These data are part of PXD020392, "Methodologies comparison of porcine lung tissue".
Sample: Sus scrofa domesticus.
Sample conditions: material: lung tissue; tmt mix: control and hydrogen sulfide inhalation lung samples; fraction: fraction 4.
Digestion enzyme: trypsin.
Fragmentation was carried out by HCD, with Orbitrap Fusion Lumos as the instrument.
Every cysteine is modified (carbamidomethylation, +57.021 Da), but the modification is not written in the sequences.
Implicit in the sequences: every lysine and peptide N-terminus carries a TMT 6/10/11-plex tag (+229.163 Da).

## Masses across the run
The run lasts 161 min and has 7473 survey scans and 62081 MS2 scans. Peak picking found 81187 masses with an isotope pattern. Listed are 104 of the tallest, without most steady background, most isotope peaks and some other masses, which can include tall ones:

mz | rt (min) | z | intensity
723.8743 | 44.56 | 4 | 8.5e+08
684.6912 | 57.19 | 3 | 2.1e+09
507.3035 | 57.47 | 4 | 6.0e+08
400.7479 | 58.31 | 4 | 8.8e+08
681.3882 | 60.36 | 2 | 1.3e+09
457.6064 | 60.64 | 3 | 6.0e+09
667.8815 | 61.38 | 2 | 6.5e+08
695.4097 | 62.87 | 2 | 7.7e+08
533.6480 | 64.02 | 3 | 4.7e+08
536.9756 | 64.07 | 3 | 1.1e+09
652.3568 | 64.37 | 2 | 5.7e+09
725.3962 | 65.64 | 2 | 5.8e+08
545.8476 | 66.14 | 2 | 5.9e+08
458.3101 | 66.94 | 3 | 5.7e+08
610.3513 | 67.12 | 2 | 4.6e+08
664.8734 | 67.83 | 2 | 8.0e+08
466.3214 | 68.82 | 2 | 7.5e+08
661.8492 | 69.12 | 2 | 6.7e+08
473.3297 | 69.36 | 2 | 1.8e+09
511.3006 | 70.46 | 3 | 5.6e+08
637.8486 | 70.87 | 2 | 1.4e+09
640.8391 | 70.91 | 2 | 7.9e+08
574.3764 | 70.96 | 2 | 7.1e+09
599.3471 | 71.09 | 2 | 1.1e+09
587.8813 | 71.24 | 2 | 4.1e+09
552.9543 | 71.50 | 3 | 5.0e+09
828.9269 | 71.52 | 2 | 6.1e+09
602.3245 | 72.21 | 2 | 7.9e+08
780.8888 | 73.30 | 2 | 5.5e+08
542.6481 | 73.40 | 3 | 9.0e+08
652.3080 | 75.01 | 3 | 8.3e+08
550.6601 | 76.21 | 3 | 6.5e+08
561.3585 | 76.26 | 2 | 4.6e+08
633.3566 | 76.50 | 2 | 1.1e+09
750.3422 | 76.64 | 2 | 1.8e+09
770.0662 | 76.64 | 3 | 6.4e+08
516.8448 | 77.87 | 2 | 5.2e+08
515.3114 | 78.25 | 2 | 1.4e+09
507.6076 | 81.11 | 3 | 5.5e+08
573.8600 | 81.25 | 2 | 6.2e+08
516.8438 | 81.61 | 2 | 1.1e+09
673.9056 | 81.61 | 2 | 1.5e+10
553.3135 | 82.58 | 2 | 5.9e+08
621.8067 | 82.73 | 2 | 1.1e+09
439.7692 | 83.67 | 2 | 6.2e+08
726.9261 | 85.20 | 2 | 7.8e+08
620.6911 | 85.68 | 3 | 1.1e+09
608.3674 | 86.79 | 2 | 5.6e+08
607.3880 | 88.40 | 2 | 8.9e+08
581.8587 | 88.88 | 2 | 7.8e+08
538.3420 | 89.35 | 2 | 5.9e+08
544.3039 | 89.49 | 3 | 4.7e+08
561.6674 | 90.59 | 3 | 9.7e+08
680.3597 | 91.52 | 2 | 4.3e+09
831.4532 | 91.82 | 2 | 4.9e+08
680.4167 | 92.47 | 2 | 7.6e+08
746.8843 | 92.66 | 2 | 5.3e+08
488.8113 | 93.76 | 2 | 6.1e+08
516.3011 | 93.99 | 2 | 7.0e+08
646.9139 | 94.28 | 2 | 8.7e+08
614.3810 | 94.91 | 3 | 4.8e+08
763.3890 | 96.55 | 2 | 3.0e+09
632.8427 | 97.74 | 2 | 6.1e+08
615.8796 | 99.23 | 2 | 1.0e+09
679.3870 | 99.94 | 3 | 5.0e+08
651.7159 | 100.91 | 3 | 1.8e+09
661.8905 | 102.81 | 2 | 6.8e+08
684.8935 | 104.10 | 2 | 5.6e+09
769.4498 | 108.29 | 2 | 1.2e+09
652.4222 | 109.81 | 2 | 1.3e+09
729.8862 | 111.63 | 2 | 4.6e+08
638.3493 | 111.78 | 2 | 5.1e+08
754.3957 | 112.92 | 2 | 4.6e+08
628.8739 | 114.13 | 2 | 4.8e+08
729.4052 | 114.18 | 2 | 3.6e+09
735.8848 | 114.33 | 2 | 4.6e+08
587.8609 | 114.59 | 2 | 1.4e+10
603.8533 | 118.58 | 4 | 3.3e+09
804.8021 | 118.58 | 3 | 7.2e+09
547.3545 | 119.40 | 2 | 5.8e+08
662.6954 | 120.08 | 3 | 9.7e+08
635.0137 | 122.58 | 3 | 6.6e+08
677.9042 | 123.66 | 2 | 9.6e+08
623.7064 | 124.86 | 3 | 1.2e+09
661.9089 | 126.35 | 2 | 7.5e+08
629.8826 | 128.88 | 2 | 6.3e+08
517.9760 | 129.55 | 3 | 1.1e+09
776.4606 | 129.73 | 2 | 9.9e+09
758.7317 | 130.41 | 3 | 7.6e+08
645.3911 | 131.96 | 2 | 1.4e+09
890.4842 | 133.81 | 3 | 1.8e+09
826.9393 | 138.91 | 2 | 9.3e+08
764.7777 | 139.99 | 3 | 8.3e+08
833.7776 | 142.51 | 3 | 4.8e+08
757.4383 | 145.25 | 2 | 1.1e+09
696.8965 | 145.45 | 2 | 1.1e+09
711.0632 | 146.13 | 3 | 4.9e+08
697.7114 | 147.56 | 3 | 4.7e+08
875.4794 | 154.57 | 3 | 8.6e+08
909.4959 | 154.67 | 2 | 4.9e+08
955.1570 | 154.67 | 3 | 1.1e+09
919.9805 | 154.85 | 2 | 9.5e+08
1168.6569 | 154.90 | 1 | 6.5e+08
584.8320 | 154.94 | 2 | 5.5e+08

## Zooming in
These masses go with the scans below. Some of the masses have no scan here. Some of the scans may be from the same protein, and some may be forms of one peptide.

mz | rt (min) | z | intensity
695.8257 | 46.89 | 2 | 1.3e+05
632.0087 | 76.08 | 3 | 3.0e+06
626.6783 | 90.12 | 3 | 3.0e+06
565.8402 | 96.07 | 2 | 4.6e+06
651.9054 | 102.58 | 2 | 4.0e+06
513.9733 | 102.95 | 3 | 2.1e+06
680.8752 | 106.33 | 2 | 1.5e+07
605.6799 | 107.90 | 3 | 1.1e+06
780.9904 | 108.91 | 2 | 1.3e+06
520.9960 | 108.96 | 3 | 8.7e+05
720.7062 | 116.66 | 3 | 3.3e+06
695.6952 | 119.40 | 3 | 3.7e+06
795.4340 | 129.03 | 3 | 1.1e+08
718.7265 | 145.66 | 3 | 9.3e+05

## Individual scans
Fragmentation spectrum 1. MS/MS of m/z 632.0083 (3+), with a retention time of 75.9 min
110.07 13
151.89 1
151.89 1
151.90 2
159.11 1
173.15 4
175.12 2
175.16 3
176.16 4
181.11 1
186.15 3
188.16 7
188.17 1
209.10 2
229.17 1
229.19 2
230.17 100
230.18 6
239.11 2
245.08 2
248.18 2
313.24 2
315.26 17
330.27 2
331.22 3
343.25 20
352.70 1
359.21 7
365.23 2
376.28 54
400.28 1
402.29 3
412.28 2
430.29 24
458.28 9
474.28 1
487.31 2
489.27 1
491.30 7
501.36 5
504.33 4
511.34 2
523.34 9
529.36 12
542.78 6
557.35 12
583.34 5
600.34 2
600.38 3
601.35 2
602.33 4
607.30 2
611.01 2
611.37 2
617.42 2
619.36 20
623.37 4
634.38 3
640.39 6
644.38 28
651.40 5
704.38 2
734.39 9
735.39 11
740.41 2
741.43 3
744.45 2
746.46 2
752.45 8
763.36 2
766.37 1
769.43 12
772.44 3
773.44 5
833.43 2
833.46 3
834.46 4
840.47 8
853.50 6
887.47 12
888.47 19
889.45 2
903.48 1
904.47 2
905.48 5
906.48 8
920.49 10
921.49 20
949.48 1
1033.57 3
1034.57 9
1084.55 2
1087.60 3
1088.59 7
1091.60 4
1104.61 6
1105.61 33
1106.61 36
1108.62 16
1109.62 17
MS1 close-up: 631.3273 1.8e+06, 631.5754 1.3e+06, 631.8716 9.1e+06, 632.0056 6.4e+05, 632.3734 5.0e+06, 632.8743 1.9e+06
Fragment annotation:
ion	m/z
y1	376.28
y2	523.34
y3	651.40
y4	752.45
y5	853.50
b1	359.21
b2	458.28
b3	557.35
b4	704.38
b5	833.43
b6	904.47
y3-NH3	634.38
b4-CH4SO	640.39
b5-CH4SO	769.43
b6-CH4SO	840.47
a1	331.22
a2	430.29
a3	529.36
imm H	110.07
tag ion	230.17
Sequence: EVVM[Oxidation]EAHTTQFK
Estimated probability: 0.99
Protein: 1-phosphatidylinositol 4,5-bisphosphate phosphodiesterase (PLCB3, F1RQ08)
Apparently also in the isolation window: LSVDQDK, charge 2, m/z 631.87; its peaks: y2 491.30, y3 619.36, b4 644.38, y4 734.39, b5 772.44, y5 833.46, b6 887.47, y6 920.49

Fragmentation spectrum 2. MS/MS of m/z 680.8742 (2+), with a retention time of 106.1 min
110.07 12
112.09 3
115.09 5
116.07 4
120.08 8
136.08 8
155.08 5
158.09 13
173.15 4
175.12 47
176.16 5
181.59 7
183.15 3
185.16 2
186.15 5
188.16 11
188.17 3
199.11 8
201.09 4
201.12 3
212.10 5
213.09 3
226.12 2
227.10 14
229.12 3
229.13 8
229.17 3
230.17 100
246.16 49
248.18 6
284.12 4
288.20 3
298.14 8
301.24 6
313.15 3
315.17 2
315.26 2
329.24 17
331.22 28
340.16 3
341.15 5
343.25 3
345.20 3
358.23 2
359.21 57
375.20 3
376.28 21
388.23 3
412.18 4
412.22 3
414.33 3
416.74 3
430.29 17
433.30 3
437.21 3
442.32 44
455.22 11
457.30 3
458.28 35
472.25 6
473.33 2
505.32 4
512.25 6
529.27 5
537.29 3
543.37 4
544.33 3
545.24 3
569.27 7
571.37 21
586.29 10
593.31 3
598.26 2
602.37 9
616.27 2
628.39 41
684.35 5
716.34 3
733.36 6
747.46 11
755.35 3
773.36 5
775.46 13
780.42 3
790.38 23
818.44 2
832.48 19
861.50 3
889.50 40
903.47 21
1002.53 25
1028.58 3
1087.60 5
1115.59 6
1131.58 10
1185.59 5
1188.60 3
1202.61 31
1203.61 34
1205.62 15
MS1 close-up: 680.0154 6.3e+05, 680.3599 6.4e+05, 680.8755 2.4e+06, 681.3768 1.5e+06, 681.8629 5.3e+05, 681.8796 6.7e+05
Fragment annotation:
ion	m/z
y1	175.12
y2	246.16
y3	375.20
y4	472.25
y5	529.27
y6	586.29
y7	733.36
y8	790.38
y9	903.47
y10	1002.53
b1	359.21
b2	458.28
b3	571.37
b4	628.39
b5	775.46
b6	832.48
b7	889.50
b9	1115.59
y1-NH3	158.09
y2-NH3	229.13
y4-NH3	455.22
y5-NH3	512.25
y6-NH3	569.27
y7-NH3	716.34
y8-NH3	773.36
a1	331.22
a2	430.29
a3	543.37
a5	747.46
a7	861.50
a9	1087.60
internal GP	155.08
internal PE-CO	199.11
internal EA	201.09
internal GGP	212.10
internal PE	227.10
internal GPE	284.12
internal PEA	298.14
internal GGPE	341.15
imm R-NH3	112.09
imm F	120.08
tag ion	230.17
Sequence: EVLGFGGPEAR
Estimated probability: 0.99
Protein: 1-phosphatidylinositol 4,5-bisphosphate phosphodiesterase (PLCB3, F1RQ08)

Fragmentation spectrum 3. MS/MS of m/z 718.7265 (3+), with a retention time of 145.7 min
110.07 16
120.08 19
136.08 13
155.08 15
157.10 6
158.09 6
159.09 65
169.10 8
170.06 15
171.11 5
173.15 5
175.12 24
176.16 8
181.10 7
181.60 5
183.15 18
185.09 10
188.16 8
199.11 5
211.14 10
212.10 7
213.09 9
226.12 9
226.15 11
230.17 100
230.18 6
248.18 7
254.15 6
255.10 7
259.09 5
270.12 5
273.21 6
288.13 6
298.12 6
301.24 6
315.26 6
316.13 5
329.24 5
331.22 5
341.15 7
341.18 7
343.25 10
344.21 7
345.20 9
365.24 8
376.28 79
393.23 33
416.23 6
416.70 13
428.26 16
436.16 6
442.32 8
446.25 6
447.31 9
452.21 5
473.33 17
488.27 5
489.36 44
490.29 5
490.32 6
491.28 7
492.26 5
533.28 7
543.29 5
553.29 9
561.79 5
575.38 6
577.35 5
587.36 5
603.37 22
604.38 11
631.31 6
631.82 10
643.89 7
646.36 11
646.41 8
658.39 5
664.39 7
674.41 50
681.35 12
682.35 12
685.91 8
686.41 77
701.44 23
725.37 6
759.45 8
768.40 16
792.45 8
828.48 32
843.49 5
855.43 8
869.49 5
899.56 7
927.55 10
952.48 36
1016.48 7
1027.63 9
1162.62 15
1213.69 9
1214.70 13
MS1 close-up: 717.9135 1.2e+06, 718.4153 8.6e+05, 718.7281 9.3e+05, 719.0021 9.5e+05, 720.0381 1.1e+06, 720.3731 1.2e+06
Fragment annotation:
ion	m/z
y1	175.12
y4	492.26
y7 2+	416.70
y9	1016.48
b1	393.23
b2	490.29
b3	603.37
b4	674.41
b6	828.48
b7	927.55
y1-NH3	158.09
y4-CH4SO	428.26
y5-CH4SO	543.29
y7-CH4SO	768.40
y8-CH4SO	855.43
y9-CH4SO	952.48
y11-CH4SO	1162.62
a1	365.24
a3	575.38
a4	646.41
a7	899.56
imm Y	136.08
tag ion	230.17
Sequence: YPLAPGVPLPSPQDLM[Oxidation]GR with an M+1 precursor
Estimated probability: 0.98
Protein: 1-phosphatidylinositol 4,5-bisphosphate phosphodiesterase (PLCB3, F1RQ08)

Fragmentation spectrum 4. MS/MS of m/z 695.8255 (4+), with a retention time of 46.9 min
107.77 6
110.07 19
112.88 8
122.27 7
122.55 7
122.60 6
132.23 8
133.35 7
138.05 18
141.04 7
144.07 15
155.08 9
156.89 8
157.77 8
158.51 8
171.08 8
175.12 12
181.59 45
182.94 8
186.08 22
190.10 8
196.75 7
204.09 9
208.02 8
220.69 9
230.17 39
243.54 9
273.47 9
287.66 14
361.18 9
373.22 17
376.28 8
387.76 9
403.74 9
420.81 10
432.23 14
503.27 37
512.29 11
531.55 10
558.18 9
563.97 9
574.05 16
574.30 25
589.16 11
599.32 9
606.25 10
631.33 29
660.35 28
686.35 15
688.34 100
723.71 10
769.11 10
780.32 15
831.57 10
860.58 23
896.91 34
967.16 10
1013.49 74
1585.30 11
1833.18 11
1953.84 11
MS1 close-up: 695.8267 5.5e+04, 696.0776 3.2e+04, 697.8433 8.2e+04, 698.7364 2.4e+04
Fragment annotation: no assignments
Sequence: none found

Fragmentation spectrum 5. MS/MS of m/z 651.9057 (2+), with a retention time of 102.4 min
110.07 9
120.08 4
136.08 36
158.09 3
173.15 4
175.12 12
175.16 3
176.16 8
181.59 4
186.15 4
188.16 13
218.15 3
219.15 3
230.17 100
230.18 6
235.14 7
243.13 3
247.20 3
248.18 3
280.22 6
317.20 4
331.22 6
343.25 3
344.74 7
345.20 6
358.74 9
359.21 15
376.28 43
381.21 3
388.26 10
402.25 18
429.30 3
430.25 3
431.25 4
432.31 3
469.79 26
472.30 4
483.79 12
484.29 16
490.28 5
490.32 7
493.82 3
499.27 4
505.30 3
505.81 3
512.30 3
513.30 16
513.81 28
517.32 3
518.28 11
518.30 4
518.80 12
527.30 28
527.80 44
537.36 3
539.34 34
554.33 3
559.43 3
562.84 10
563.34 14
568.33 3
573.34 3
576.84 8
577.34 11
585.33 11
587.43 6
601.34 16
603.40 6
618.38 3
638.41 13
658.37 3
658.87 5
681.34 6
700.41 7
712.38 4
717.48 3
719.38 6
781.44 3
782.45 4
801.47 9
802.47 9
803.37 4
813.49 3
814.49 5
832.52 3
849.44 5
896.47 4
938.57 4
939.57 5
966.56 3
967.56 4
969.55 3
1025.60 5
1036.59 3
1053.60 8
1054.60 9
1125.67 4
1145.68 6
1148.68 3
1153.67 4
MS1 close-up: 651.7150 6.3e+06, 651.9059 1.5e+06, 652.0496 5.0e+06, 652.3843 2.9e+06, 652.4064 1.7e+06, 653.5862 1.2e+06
Fragment annotation:
ion	m/z
y1	376.28
y2	490.32
y3	603.40
b1	359.21
b2	472.30
b3	601.34
b4	700.41
b5	813.49
y5-NH3	814.49
a1	331.22
a3	573.34
tag ion	230.17
Sequence: EIEVLNK
Estimated probability: 0.90
Protein: Obg-like ATPase 1 (OLA1, A0A8D1BHG0)
Apparently also in the isolation window: KESYSVYVYK, charge 3, m/z 651.72; its peaks: y2 539.34, y3 638.41, y4 801.47, b4 966.56, b5 1053.60

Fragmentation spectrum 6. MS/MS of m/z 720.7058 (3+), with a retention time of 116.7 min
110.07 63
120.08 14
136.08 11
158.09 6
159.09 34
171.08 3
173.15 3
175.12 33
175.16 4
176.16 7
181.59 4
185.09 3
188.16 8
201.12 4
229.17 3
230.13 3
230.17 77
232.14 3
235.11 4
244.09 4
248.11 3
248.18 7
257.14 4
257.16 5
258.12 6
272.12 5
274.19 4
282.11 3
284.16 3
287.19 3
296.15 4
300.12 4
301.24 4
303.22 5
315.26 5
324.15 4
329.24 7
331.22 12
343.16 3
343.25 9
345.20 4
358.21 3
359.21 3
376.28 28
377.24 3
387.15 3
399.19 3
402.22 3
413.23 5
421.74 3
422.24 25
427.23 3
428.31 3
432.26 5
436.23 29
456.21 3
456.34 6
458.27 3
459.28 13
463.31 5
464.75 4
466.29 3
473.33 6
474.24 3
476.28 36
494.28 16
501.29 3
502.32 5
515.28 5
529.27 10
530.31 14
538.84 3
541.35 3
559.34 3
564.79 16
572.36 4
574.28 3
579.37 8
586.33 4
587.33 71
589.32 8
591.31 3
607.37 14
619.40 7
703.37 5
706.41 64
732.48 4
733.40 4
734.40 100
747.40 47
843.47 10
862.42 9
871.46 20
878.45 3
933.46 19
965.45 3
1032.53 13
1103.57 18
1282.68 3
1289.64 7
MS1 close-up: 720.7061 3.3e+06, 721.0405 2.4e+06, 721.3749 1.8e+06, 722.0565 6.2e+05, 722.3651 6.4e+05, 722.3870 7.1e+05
Fragment annotation:
ion	m/z
y1	175.12
y2	274.19
y4	476.28
y5	591.31
y7	747.40
y8	862.42
y9	933.46
y10	1032.53
y11	1103.57
y12	1289.64
b1	331.22
b2	459.28
b3	530.31
b4	587.33
b5	734.40
b6	871.46
b6 2+	436.23
b7 2+	529.27
b8 2+	564.79
y1-NH3	158.09
y2-NH3	257.16
y3-NH3	358.21
y4-H2O	458.27
y4-NH3 2+	230.13
y5-NH3	574.28
b6-H2O 2+	427.23
a1	303.22
a3	502.32
a4	559.34
a5	706.41
a6	843.47
internal TV	201.12
internal ADG	244.09
internal WA	258.12
internal DGV	272.12
internal HW-CO	296.15
internal HW	324.15
internal VADG	343.16
internal DGVD	387.15
imm H	110.07
imm F	120.08
imm W	159.09
tag ion	230.17
Sequence: TQAGFHWAVADGVDTTVR
Estimated probability: 0.99
Protein: Deoxyribonuclease-1-like 1 (DNASE1L1, Q2QDF0)

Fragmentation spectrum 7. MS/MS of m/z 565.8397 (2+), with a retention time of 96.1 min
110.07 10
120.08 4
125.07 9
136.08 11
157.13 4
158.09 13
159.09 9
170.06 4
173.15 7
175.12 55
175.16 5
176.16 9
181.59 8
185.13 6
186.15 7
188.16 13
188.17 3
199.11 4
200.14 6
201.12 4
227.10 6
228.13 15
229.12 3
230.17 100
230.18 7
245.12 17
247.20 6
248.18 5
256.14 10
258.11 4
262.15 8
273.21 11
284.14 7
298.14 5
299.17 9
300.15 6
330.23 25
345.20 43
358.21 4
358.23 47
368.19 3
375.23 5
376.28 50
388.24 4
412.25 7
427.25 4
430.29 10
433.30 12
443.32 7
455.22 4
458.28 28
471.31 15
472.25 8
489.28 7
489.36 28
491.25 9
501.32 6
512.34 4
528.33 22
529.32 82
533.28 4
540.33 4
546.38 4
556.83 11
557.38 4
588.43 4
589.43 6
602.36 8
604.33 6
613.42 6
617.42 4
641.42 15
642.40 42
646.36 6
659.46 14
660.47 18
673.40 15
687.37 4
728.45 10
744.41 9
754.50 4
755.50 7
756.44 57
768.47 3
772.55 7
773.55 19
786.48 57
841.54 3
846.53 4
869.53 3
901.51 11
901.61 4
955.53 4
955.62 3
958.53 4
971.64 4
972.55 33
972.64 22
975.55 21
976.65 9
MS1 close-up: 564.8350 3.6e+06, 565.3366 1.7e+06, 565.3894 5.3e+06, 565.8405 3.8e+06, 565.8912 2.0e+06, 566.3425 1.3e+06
Fragment annotation:
ion	m/z
y1	175.12
y2	262.15
y3	375.23
y4	489.28
y5	602.36
y6	673.40
y7	786.48
b1	345.20
b2	458.28
b3	529.32
b4	642.40
b5	756.44
b6	869.53
y1-NH3	158.09
y2-NH3	245.12
y3-NH3	358.21
y4-NH3	472.25
y7-H2O	768.47
a2	430.29
a3	501.32
a5	728.45
a6	841.54
p-H2O 2+	556.83
internal AIN	299.17
internal IAIN	412.25
tag ion	230.17
Sequence: DIAINISR
Estimated probability: 0.99
Protein: Biogenesis of lysosomal organelles complex 1 subunit 2 (A0A8D1CT45)

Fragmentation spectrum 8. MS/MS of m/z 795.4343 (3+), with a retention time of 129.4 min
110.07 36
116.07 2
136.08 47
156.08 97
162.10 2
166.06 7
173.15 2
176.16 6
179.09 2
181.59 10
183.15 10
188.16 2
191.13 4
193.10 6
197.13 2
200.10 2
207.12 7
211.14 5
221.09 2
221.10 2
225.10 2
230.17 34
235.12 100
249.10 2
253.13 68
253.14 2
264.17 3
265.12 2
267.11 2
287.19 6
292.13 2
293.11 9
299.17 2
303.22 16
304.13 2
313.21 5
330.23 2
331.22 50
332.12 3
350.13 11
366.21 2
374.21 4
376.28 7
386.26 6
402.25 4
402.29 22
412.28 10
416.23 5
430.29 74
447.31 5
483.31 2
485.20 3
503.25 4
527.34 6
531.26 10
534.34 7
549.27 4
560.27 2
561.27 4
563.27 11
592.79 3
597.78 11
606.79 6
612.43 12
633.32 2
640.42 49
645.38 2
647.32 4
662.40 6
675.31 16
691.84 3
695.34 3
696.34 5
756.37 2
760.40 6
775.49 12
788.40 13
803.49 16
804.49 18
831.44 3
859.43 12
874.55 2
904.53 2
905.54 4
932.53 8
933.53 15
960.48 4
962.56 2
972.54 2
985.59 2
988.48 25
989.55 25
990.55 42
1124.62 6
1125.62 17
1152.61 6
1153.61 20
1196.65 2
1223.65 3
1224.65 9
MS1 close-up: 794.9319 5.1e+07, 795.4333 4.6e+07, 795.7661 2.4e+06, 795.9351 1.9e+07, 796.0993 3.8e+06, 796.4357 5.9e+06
Fragment annotation:
ion	m/z
y1	376.28
y2	447.31
y3	534.34
y4	662.40
y5	775.49
y6	874.55
b2	416.23
b3	531.26
b5	675.31
b6	788.40
b7	859.43
b8	988.48
b9 2+	563.27
b10 2+	606.79
b12 2+	691.84
y2-NH3	430.29
y4-NH3	645.38
y7-NH3	985.59
b10-H2O 2+	597.78
b11-H2O 2+	647.32
b17-H2O 2+	960.48
a6	760.40
a7	831.44
internal VAQ	299.17
imm H	110.07
tag ion	230.17
Sequence: ADDSGLAEHSVAQVLQSAK
Estimated probability: 0.99
Protein: Coatomer subunit zeta (COPZ2, A0A8D1PV29)

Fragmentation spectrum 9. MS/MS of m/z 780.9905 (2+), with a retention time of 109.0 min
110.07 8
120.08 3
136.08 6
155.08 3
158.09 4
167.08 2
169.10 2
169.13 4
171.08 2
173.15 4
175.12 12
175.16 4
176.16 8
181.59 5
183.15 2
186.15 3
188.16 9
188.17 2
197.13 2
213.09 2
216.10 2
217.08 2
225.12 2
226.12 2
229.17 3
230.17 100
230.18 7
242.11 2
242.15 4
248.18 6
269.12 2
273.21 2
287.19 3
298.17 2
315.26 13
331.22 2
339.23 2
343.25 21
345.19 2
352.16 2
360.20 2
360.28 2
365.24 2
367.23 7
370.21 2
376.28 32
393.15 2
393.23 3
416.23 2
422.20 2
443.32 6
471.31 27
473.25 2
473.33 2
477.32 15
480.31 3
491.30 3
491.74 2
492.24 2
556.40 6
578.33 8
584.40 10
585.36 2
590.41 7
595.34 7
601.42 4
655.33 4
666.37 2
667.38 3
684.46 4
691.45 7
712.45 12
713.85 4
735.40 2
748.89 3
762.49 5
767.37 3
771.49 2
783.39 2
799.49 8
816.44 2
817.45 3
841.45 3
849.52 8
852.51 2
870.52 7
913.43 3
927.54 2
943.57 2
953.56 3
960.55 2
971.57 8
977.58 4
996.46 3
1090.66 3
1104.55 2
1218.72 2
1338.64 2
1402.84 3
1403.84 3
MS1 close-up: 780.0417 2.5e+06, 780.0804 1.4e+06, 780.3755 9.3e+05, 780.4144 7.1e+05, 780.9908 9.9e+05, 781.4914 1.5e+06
Fragment annotation:
ion	m/z
y1	376.28
y2	477.32
y3	590.41
y4	691.45
y5	762.49
y6	849.52
y7	977.58
y8	1090.66
y9	1218.72
b1	343.25
b2	471.31
b3	584.40
b4	712.45
b5	799.49
b6	870.52
b7	971.57
y7-NH3	960.55
b6-H2O	852.51
b7-H2O	953.56
a1	315.26
a2	443.32
a3	556.40
a4	684.46
a5	771.49
a7	943.57
internal QLQ	370.21
tag ion	230.17
Sequence: LQLQSATITK
Estimated probability: 0.99
Protein: B-box and SPRY domain containing (BSPRY, A0A8D1BXD8)

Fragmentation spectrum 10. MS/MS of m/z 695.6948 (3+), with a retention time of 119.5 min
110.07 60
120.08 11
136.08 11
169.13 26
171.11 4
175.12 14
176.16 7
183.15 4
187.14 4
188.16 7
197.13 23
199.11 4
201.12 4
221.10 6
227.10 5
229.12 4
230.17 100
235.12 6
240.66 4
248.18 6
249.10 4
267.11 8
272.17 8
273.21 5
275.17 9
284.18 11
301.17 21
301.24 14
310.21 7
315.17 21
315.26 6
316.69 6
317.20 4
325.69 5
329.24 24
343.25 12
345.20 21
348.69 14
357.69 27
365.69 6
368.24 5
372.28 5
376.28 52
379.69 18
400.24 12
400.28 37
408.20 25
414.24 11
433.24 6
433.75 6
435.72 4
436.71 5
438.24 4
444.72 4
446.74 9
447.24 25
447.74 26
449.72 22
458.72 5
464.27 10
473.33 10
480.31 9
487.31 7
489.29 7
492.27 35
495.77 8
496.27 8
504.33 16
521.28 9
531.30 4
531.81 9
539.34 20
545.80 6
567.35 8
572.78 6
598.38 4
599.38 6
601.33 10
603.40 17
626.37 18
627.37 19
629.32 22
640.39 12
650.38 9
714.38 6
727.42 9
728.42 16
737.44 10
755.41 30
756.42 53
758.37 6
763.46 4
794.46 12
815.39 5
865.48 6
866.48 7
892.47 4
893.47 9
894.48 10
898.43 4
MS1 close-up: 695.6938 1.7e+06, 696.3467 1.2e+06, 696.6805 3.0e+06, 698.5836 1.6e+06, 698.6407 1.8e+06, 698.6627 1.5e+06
Fragment annotation:
ion	m/z
y1	376.28
y2	539.34
y3	640.39
y4	737.44
y5	794.46
b1	345.20
b2	492.27
b3	629.32
b3 2+	315.17
b4	758.37
b4 2+	379.69
b5	815.39
b5 2+	408.20
b6 2+	458.72
b8 2+	572.78
b6-H2O	898.43
b6-H2O 2+	449.72
a1	317.20
a2	464.27
a3	601.33
imm H	110.07
imm F	120.08
imm Y	136.08
tag ion	230.17
Sequence: DFHEGTIDFGPTYK
Estimated probability: 0.99
Protein: Synaptojanin-2 (SYNJ2, A0A8D1ZH37)

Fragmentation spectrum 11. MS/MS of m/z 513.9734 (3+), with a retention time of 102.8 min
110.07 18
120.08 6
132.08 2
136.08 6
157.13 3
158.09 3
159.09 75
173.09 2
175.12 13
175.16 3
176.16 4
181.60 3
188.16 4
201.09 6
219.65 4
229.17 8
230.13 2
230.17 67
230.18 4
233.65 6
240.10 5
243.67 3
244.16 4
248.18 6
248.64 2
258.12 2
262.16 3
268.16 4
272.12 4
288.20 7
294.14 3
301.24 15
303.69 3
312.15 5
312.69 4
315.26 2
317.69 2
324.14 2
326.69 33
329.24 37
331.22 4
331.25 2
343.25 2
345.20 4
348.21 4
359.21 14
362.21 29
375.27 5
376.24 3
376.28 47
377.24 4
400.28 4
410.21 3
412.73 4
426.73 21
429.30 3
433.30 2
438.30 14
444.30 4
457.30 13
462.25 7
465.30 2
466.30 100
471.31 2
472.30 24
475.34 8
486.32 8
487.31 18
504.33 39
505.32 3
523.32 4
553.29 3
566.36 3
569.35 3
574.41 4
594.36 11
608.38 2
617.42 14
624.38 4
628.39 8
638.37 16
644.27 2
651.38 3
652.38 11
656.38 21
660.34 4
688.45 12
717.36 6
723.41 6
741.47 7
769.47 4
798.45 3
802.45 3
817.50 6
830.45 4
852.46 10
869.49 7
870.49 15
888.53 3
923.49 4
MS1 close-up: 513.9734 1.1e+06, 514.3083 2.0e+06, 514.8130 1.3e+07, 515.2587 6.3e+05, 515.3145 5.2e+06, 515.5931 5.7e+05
Fragment annotation:
ion	m/z
y1	376.28
y2	504.33
y3	617.42
y4	688.45
y5	817.50
y6	888.53
b1	329.24
b2	466.30
b2 2+	233.65
b3	652.38
b3 2+	326.69
b4	723.41
b4 2+	362.21
b5	852.46
b5 2+	426.73
b6	923.49
b6 2+	462.25
y2-H2O	486.32
y2-NH3	487.31
y2-NH3 2+	244.16
b3-H2O 2+	317.69
a1	301.24
a2	438.30
a3	624.38
internal AE-CO	173.09
internal AE	201.09
internal WA-CO	230.13
internal WA	258.12
internal AEA	272.12
internal HW	324.14
imm H	110.07
imm W	159.09
tag ion	230.17
Sequence: VHWAEALQK
Estimated probability: 0.99
Protein: B-box and SPRY domain containing (BSPRY, A0A8D1BXD8)

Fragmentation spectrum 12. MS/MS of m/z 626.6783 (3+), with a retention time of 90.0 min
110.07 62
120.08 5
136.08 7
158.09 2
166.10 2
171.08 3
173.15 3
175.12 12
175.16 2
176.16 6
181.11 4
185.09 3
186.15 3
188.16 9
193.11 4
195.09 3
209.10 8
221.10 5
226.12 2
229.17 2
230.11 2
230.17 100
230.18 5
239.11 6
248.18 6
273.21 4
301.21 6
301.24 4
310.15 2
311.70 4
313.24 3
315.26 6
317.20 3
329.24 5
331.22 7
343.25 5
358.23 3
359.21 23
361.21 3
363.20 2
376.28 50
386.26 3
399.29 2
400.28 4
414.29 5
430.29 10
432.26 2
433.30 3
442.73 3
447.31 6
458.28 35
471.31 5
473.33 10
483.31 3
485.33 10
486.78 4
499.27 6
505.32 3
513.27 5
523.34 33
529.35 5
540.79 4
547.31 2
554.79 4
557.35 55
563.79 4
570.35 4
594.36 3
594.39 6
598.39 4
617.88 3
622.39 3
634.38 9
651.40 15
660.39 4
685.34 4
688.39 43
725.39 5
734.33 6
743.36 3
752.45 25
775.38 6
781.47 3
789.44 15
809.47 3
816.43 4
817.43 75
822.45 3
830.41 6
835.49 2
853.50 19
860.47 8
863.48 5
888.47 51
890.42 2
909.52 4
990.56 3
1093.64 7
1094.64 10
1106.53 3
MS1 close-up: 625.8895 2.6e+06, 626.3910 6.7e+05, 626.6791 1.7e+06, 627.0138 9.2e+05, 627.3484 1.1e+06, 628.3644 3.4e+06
Compared with scan 1, this peptide measures about 15.99 Da lighter. The peaks in common include that scan's b1, b2, b3, y1, y2, y3, y4 and y5. Shifted by that mass: scan 1's b4 to 688.39, b5 to 817.43, b6 to 888.47.
Fragment annotation:
ion	m/z
y1	376.28
y2	523.34
y3	651.40
y4	752.45
y5	853.50
y6	990.56
b1	359.21
b2	458.28
b3	557.35
b4	688.39
b5	817.43
b6	888.47
b7 2+	513.27
b8 2+	563.79
y3-NH3	634.38
y5-H2O	835.49
y6-H2O 2+	486.78
b8-H2O 2+	554.79
a1	331.22
a2	430.29
a3	529.35
a4	660.39
a5	789.44
a6	860.47
internal AH-CO	181.11
internal AH	209.10
internal HT-H2O	221.10
internal TQ	230.11
internal HT	239.11
internal AHT	310.15
imm H	110.07
imm F	120.08
tag ion	230.17
Sequence: EVVMEAHTTQFK
Estimated probability: 0.99
Protein: 1-phosphatidylinositol 4,5-bisphosphate phosphodiesterase (PLCB3, F1RQ08)

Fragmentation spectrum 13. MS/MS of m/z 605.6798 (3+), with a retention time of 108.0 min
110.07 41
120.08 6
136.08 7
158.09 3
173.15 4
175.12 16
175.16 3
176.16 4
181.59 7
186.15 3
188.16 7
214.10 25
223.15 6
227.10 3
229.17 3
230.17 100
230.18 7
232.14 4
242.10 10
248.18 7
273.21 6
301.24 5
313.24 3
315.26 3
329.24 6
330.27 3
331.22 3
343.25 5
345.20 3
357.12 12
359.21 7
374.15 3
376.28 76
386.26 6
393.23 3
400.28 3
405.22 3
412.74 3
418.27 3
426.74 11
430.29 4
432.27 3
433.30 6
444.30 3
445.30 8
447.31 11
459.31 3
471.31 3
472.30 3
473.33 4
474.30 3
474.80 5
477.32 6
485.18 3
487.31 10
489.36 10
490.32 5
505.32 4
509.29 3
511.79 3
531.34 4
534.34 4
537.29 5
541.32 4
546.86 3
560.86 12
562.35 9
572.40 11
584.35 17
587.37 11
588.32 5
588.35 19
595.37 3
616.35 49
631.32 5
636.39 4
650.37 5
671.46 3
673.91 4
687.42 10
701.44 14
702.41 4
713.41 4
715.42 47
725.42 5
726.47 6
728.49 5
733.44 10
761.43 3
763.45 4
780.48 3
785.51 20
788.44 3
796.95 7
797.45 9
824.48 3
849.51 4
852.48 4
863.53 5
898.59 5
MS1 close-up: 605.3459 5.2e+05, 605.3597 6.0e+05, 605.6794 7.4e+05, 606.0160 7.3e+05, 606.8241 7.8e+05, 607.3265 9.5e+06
Fragment annotation:
ion	m/z
y1	175.12
b3	537.29
b4	650.37
b5	763.45
b6 2+	560.86
b8 2+	673.91
y1-NH3	158.09
y3-CH4SO	405.22
y5-CH4SO	631.32
a3	509.29
p-CH4SO 3+	584.35
imm F	120.08
imm Y	136.08
tag ion	230.17
Sequence: SGYLLKPEFM[Oxidation]R
Estimated probability: 0.50
Protein: 1-phosphatidylinositol 4,5-bisphosphate phosphodiesterase (PLCB3, F1RQ08), if the peptide is right

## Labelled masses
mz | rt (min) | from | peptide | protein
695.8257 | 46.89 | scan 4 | unknown | -
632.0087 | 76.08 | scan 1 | EVVM[Oxidation]EAHTTQFK | PLCB3
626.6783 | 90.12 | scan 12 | EVVMEAHTTQFK | PLCB3
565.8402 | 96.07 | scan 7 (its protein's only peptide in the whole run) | DIAINISR | Biogenesis of lysosomal organelles complex 1 subunit 2 (A0A8D1CT45) (rests on one peptide)
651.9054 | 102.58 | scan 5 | EIEVLNK | OLA1
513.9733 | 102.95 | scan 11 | VHWAEALQK | BSPRY
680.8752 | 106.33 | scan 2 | EVLGFGGPEAR | PLCB3
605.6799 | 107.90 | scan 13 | SGYLLKPEFM[Oxidation]R (only a guess) | PLCB3, if the peptide is right
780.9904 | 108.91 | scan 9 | LQLQSATITK | BSPRY
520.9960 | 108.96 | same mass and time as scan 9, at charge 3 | LQLQSATITK | BSPRY
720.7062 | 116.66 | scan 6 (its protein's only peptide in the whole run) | TQAGFHWAVADGVDTTVR | DNASE1L1 (rests on one peptide)
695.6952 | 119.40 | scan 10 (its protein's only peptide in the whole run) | DFHEGTIDFGPTYK | SYNJ2 (rests on one peptide)
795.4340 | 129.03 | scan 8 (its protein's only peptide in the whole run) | ADDSGLAEHSVAQVLQSAK | COPZ2 (rests on one peptide)
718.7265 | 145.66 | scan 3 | YPLAPGVPLPSPQDLM[Oxidation]GR with an M+1 precursor | PLCB3

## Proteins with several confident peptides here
- Scans 1, 2, 3 and 12: 3 peptides of 1-phosphatidylinositol 4,5-bisphosphate phosphodiesterase (PLCB3, F1RQ08). These scans cover residues 88-98, 448-465 and 1073-1084 of its 1237 residues. Scan 13 may belong here too.
- Scans 9 and 11: 2 peptides of B-box and SPRY domain containing (BSPRY, A0A8D1BXD8). These scans cover residues 84-93 and 155-163 of its 409 residues.